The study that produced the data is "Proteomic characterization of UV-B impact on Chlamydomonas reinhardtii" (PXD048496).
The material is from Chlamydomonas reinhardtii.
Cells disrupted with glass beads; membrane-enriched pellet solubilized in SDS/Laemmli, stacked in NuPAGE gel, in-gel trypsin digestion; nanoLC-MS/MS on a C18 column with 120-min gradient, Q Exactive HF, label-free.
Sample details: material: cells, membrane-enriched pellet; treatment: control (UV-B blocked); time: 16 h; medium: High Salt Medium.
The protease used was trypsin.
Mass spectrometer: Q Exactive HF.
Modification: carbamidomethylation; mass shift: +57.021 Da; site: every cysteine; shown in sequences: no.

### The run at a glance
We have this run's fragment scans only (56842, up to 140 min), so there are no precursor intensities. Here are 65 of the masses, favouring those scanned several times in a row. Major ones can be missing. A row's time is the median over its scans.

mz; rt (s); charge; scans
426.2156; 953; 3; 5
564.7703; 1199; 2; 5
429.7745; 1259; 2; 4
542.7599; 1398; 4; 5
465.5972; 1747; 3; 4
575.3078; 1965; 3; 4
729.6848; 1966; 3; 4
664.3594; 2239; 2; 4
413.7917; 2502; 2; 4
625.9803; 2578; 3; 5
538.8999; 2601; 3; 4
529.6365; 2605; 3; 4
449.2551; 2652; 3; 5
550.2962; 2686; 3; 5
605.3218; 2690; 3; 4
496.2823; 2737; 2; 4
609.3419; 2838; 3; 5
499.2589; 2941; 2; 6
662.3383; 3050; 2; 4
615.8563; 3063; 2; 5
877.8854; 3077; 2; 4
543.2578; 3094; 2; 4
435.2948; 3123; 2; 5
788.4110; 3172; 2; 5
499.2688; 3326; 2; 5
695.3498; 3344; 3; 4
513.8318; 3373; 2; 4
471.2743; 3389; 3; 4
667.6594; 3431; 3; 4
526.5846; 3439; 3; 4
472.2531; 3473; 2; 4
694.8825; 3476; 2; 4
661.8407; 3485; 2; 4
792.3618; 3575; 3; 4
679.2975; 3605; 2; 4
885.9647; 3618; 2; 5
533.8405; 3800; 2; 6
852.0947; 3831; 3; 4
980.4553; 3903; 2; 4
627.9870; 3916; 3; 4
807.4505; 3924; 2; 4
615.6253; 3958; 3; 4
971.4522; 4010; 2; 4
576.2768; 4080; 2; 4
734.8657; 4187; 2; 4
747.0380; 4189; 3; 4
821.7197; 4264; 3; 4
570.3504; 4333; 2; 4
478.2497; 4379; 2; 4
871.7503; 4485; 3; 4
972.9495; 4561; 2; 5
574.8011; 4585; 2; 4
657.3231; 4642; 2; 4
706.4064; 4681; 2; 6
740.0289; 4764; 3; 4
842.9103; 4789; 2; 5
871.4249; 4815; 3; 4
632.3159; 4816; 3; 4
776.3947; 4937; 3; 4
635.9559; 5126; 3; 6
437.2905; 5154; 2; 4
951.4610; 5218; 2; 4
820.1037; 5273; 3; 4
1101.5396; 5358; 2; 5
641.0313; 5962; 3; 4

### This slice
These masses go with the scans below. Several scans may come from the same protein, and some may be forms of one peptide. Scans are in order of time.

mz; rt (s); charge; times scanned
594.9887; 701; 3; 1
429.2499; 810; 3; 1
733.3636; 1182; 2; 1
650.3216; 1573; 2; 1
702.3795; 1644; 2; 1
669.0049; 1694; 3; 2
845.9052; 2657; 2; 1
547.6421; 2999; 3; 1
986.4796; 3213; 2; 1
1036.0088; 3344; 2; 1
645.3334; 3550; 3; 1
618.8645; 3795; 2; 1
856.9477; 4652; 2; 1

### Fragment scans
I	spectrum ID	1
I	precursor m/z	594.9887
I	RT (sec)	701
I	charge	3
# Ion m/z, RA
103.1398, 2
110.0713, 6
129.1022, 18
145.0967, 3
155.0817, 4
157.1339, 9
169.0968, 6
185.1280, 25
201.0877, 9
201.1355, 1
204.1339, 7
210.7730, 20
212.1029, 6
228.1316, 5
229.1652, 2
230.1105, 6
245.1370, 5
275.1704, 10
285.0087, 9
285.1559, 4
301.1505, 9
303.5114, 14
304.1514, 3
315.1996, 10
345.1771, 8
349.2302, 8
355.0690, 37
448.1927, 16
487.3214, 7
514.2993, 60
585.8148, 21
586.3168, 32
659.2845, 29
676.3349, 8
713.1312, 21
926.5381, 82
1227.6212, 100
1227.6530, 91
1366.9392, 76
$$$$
Top candidate: LAATGAAGPM(ox)GQVKPAAAGK - highly likely
Assignments:
| m/z | ion |
|---|---|
| 204.1339 | y2 +GK |
| 275.1704 | y3 +A |
| 514.2993 | y6 +PAA |
| 926.5381 | y10 |
| 585.8148 | y12 2+ +PM(ox) |
| 1227.6530 | y13 +G |
| 185.1280 | b2 +LA |
| 129.1022 | y1-H2O |
| 157.1339 | a2 |
| 285.1559 | internal GQV |
| 301.1505 | internal AATG |

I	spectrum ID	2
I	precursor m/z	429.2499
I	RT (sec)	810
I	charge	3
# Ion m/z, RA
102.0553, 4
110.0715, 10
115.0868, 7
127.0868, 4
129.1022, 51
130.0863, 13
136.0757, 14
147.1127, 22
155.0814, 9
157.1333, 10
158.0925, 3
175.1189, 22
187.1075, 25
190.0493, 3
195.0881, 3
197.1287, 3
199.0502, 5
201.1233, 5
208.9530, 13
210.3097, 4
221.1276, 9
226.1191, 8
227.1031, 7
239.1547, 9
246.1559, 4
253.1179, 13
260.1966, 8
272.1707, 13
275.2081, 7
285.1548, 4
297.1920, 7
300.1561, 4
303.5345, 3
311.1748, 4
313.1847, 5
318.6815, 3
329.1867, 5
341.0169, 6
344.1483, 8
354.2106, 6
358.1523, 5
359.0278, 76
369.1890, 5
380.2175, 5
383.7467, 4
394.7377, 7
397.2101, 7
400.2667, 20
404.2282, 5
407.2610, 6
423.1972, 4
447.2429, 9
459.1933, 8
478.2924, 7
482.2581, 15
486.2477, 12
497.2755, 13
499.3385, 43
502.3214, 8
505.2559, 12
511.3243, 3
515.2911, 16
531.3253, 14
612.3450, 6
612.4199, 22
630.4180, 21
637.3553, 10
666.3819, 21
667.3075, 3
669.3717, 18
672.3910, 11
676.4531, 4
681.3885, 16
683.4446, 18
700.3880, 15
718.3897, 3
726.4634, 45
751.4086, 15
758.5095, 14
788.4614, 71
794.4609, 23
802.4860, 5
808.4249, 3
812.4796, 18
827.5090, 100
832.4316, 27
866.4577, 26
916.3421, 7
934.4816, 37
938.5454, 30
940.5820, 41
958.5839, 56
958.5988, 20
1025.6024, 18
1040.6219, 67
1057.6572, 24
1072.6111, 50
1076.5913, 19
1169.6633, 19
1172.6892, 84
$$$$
Top candidate: (ac)-ADVEAKKEIIK - almost certain
Assignments:
| m/z | ion |
|---|---|
| 147.1127 | y1 +K |
| 260.1966 | y2 +I |
| 502.3214 | y4 +EI |
| 630.4180 | y5 +K |
| 758.5095 | y6 +K |
| 958.5988 | y8 +EA |
| 1057.6572 | y9 +V |
| 1172.6892 | y10 +D |
| 129.1022 | y1-H2O |
| 130.0863 | y1-NH3 |
| 940.5820 | y8-H2O |
| 1040.6219 | y9-NH3 |
| 505.2559 | b9-NH3 2+ |
| 300.1561 | a3 |
| 102.0553 | imm. E |

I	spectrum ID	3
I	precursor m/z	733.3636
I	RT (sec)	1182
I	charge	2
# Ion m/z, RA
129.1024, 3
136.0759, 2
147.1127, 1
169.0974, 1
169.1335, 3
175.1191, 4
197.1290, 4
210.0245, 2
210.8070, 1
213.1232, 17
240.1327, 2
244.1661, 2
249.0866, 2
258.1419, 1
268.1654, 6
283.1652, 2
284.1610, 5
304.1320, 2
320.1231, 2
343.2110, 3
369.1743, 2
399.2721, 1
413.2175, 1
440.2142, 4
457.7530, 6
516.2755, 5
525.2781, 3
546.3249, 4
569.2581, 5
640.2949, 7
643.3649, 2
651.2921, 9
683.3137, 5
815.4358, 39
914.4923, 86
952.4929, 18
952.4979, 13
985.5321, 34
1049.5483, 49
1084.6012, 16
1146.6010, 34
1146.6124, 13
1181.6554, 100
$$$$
Top candidate: (fo)-YGAPPHGGAGVGLER - less likely
Assignments:
| m/z | ion |
|---|---|
| 175.1191 | y1 +R |
| 815.4358 | y9 |
| 952.4979 | y10 +H |
| 1049.5483 | y11 +P |
| 525.2781 | y11 2+ |
| 1146.6010 | y12 +P |
| 249.0866 | b2 +(fo)-YG |
| 320.1231 | b3 +A |
| 651.2921 | b6 +PPH |
| 516.2755 | y11-H2O 2+ |
| 136.0759 | imm. Y |

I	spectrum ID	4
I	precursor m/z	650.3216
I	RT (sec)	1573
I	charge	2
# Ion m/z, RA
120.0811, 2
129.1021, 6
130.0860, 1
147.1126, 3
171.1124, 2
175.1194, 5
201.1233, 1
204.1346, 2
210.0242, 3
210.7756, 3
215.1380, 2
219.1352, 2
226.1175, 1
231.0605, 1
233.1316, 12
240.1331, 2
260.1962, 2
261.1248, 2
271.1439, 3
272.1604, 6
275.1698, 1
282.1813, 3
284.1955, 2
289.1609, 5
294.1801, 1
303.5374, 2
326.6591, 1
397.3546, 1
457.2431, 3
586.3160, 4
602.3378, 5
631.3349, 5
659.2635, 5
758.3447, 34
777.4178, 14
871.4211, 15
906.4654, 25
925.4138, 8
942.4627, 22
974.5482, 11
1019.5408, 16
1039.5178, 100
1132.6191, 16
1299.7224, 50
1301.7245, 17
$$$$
Top candidate: M(ox)LPAIVD(-h2o)ASDNR - about even; else M(ox)LPAIVDASD(-h2o)NR - less likely; else M(ox)LPAIVDAS(-h2o)DNR - less likely
Same sequence; the site is what is uncertain.
Assignments (top candidate):
| m/z | ion |
|---|---|
| 175.1194 | y1 +R |
| 289.1609 | y2 +N |
| 659.2635 | y6 |
| 758.3447 | y7 +V |
| 871.4211 | y8 +I |
| 942.4627 | y9 +A |
| 1039.5178 | y10 +P |
| 261.1248 | b2 +M(ox)L |
| 294.1801 | b3-CH4SO |
| 233.1316 | a2 |
| 282.1813 | internal LPA |
| 284.1955 | internal AIV |

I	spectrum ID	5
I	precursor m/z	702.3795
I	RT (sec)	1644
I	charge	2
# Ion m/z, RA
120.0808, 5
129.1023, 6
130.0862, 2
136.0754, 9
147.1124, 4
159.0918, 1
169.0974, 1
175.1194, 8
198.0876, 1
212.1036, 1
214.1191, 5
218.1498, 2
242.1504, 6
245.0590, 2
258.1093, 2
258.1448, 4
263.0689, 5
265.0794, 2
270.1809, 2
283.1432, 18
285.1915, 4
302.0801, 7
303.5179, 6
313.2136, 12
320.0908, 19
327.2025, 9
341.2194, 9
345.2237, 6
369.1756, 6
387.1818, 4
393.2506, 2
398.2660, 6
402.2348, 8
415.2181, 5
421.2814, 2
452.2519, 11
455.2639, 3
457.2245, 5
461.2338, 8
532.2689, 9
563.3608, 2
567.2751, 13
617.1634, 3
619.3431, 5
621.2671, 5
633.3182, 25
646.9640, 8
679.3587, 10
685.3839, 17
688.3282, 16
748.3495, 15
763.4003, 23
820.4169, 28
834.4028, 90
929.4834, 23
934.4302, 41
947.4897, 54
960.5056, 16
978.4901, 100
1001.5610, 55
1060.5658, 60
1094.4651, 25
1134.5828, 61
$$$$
Top candidate: IGVGVGTGPVDAAYK - almost certain
Assignments:
| m/z | ion |
|---|---|
| 147.1124 | y1 +K |
| 452.2519 | y4 +AAY |
| 567.2751 | y5 +D |
| 763.4003 | y7 +PV |
| 820.4169 | y8 +G |
| 461.2338 | y9 2+ +T |
| 978.4901 | y10 +G |
| 1134.5828 | y12 +GV |
| 270.1809 | b3 +IGV |
| 327.2025 | b4 +G |
| 129.1023 | y1-H2O |
| 130.0862 | y1-NH3 |
| 214.1191 | internal GVG |
| 258.1093 | internal DAA |
| 258.1448 | internal VGT |
| 369.1756 | internal GPVD |
| 136.0754 | imm. Y |

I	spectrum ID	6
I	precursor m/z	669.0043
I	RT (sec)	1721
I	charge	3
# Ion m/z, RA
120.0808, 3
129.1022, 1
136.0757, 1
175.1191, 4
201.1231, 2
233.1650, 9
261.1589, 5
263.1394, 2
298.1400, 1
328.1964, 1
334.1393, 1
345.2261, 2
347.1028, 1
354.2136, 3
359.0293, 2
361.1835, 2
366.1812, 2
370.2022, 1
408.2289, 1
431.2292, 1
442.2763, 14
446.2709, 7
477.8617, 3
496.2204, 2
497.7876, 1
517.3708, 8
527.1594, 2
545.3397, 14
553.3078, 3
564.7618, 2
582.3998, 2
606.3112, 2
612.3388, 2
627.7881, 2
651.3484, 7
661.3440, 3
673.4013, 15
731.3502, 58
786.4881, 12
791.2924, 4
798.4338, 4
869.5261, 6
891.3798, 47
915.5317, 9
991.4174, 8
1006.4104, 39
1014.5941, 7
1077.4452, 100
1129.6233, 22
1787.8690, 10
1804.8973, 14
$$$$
Top candidate: SIDGCSQKDVELQVTGIR - almost certain
Assignments:
| m/z | ion |
|---|---|
| 175.1191 | y1 +R |
| 345.2261 | y3 +GI |
| 446.2709 | y4 +T |
| 545.3397 | y5 +V |
| 673.4013 | y6 +Q |
| 786.4881 | y7 +L |
| 915.5317 | y8 +E |
| 1014.5941 | y9 +V |
| 1129.6233 | y10 +D |
| 1804.8973 | y16 |
| 201.1231 | b2 +SI |
| 991.4174 | b9 |
| 496.2204 | b9 2+ |
| 328.1964 | y3-NH3 |
| 1787.8690 | y16-NH3 |
| 298.1400 | b3-H2O |

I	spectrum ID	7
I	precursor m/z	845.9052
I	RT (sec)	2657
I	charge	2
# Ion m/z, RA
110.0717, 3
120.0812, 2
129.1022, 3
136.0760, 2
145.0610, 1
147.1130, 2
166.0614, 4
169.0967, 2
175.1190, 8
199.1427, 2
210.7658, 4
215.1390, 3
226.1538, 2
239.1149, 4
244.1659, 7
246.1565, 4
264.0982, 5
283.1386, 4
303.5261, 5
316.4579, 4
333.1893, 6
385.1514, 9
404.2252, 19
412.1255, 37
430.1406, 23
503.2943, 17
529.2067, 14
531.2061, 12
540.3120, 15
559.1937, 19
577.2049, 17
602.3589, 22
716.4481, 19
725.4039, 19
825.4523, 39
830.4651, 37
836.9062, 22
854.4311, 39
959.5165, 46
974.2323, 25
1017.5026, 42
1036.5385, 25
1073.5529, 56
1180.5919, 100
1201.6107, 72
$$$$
Top candidate: (pyro)-QFSGSGANEDIVVASAR - almost certain
Assignments:
| m/z | ion |
|---|---|
| 175.1190 | y1 +R |
| 246.1565 | y2 +A |
| 333.1893 | y3 +S |
| 404.2252 | y4 +A |
| 503.2943 | y5 +V |
| 602.3589 | y6 +V |
| 830.4651 | y8 +DI |
| 959.5165 | y9 +E |
| 1073.5529 | y10 +N |
| 1201.6107 | y12 +GA |
| 385.1514 | b4-H2O |
| 529.2067 | b6-H2O |
| 836.9062 | precursor-H2O 2+ |
| 145.0610 | internal SG |
| 199.1427 | internal VV |
| 120.0812 | imm. F |

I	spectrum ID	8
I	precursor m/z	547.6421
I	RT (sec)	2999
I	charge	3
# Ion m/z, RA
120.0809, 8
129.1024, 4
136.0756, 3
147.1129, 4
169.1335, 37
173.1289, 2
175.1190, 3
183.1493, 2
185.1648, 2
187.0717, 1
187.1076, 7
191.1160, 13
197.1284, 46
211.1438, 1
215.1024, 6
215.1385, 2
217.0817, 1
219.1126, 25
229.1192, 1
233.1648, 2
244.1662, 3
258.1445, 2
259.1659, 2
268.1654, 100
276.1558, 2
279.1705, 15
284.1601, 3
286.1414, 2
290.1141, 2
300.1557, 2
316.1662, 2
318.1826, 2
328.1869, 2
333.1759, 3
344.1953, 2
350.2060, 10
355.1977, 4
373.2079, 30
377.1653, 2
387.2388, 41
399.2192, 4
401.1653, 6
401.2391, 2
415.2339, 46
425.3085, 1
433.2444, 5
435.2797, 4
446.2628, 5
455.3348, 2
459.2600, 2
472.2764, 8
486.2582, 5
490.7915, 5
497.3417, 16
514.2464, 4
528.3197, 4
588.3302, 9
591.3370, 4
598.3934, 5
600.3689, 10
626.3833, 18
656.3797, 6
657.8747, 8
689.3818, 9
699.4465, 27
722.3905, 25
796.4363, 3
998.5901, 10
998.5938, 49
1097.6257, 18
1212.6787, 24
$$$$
Top candidate: ESIVDVEGIVKVPEK - almost certain
Assignments:
| m/z | ion |
|---|---|
| 147.1129 | y1 +K |
| 276.1558 | y2 +E |
| 373.2079 | y3 +P |
| 187.1076 | y3 2+ |
| 472.2764 | y4 +V |
| 600.3689 | y5 +K |
| 699.4465 | y6 +V |
| 435.2797 | y8 2+ +GI |
| 998.5901 | y9 +E |
| 1212.6787 | y11 +DV |
| 656.3797 | y12 2+ +V |
| 217.0817 | b2 +ES |
| 129.1024 | y1-H2O |
| 258.1445 | y2-H2O |
| 355.1977 | y3-H2O |
| 490.7915 | y9-H2O 2+ |

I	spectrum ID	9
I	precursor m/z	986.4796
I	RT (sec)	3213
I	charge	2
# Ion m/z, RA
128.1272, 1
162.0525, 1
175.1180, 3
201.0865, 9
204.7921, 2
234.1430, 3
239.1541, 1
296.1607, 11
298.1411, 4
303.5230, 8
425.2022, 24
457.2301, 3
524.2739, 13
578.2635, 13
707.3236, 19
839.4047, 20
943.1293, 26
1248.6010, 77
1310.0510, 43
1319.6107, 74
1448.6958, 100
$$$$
Top candidate: (pyro)-QLAEVEADLNAKEESQSK - highly likely
Assignments:
| m/z | ion |
|---|---|
| 234.1430 | y2 +SK |
| 707.3236 | y6 |
| 1248.6010 | y11 |
| 1448.6958 | y13 +EA |
| 296.1607 | b3 +(pyro)-QLA |
| 425.2022 | b4 +E |
| 524.2739 | b5 +V |
| 201.0865 | internal AE |

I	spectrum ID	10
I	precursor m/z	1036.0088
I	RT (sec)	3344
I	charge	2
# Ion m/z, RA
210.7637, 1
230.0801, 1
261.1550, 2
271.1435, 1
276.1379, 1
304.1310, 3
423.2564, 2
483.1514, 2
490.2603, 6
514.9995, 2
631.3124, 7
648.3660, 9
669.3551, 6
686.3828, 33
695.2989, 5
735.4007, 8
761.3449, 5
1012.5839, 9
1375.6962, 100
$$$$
Top candidate: LDYM(ox)GVPACLAQSPQLYK with an M+1 precursor - about even
Assignments:
| m/z | ion |
|---|---|
| 423.2564 | y3 +LYK |
| 648.3660 | y5 +PQ |
| 735.4007 | y6 +S |
| 1375.6962 | y12 |
| 695.2989 | b6 |
| 631.3124 | y11-NH3 2+ |
| 304.1310 | internal M(ox)GV |
| 483.1514 | internal DYM(ox)G |

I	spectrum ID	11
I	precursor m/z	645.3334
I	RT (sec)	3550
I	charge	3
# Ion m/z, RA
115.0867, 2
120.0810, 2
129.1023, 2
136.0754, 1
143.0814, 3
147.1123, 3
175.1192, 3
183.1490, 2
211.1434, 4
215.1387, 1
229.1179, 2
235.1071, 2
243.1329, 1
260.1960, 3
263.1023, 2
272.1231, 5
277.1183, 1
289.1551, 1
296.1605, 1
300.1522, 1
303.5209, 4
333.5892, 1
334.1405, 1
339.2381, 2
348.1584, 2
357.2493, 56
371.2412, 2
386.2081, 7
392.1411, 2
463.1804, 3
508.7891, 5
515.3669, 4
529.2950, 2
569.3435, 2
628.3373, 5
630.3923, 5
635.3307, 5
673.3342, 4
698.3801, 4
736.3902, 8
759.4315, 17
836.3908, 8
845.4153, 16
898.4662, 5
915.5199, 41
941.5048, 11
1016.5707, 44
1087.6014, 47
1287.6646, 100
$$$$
Top candidate: AAELADFEATGVEDVIKR - almost certain
Assignments:
| m/z | ion |
|---|---|
| 175.1192 | y1 +R |
| 515.3669 | y4 +VIK |
| 630.3923 | y5 +D |
| 759.4315 | y6 +E |
| 915.5199 | y8 +GV |
| 1016.5707 | y9 +T |
| 508.7891 | y9 2+ |
| 1087.6014 | y10 +A |
| 143.0814 | b2 +AA |
| 272.1231 | b3 +E |
| 115.0867 | a2 |
| 300.1522 | internal LAD |
| 334.1405 | internal ADF |
| 392.1411 | internal DFE |
| 463.1804 | internal ADFE |
| 120.0810 | imm. F |

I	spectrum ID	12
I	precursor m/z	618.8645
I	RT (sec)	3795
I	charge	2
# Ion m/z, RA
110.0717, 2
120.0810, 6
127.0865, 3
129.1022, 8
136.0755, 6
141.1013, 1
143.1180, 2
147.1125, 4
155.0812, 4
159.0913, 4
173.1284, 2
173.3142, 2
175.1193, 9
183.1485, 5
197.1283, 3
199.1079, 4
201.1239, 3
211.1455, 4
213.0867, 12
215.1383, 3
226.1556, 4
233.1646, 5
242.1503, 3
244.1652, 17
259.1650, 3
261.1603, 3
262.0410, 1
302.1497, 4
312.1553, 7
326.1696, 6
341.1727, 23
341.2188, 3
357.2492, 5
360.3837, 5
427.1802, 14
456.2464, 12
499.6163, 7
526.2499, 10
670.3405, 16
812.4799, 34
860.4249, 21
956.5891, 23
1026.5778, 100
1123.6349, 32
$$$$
Top candidate: LPDVDVLQLPK - almost certain
Assignments:
| m/z | ion |
|---|---|
| 147.1125 | y1 +K |
| 244.1652 | y2 +P |
| 357.2492 | y3 +L |
| 812.4799 | y7 |
| 1026.5778 | y9 +DV |
| 1123.6349 | y10 +P |
| 211.1455 | b2 +LP |
| 326.1696 | b3 +D |
| 129.1022 | y1-H2O |
| 226.1556 | y2-H2O |
| 183.1485 | a2 |
| 213.0867 | internal PD |
| 242.1503 | internal LQ |
| 312.1553 | internal PDV |
| 341.2188 | internal VLQ |
| 427.1802 | internal PDVD |
| 456.2464 | internal DVLQ |
| 526.2499 | internal PDVDV |

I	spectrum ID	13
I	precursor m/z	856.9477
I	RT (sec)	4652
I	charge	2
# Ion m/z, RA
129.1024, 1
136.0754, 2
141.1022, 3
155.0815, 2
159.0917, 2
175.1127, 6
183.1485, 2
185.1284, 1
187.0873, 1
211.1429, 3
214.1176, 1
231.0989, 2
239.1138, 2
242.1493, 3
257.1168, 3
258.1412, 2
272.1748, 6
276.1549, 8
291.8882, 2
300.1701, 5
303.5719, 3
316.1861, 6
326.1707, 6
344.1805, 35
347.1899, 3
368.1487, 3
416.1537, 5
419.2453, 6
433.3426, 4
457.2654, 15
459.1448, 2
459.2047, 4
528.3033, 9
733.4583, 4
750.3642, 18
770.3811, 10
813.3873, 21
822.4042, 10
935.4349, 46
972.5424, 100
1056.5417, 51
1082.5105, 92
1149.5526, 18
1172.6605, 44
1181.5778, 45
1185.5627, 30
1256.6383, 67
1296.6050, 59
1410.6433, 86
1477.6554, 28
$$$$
Top candidate: unknown

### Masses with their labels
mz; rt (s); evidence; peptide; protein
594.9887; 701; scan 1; LAATGAAGPM(ox)GQVKPAAAGK; CHLREDRAFT_206018
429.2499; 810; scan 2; (ac)-ADVEAKKEIIK; adenine phosphoribosyltransferase (A8IPS8)
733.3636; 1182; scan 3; (fo)-YGAPPHGGAGVGLER (only a guess); aspartate--tRNA ligase (A8J1X8), if the peptide is right
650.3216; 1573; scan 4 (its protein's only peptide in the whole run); M(ox)LPAIVD(-h2o)ASDNR (site uncertain); ATP6 (rests on one peptide)
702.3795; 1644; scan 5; IGVGVGTGPVDAAYK; 2-isopropylmalate synthase (A0A2K3DMI3)
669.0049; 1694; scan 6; SIDGCSQKDVELQVTGIR; aspartate--tRNA ligase (A8J1X8)
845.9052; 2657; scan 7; (pyro)-QFSGSGANEDIVVASAR; 2-isopropylmalate synthase (A0A2K3DMI3)
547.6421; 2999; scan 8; ESIVDVEGIVKVPEK; aspartate--tRNA ligase (A8J1X8)
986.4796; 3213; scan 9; (pyro)-QLAEVEADLNAKEESQSK; Uncharacterized protein (A0A2K3DAF7)
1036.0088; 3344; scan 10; LDYM(ox)GVPACLAQSPQLYK with an M+1 precursor (uncertain); aspartate--tRNA ligase (A8J1X8), if the peptide is right
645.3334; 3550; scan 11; AAELADFEATGVEDVIKR; Uncharacterized protein (A0A2K3DAF7)
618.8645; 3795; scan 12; LPDVDVLQLPK; Uncharacterized protein (A0A2K3DAF7)
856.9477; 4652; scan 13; not assigned; -

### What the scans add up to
- Scans 5 and 7: 2 peptides of 2-isopropylmalate synthase (CHLRE_06g258733v5, A0A2K3DMI3). These scans cover residues 544-558 and 615-631 of its 686 residues.
- Scans 6 and 8: 2 peptides of aspartate--tRNA ligase (CHLRE_06g279150v5, A8J1X8). These scans cover residues 152-184 of its 545 residues. Scans 3 and 10 may belong here too.
- Scans 9, 11 and 12: 3 peptides of Uncharacterized protein (CHLRE_10g439900v5, A0A2K3DAF7). These scans cover residues 283-293, 507-524 and 877-894 of its 1124 residues.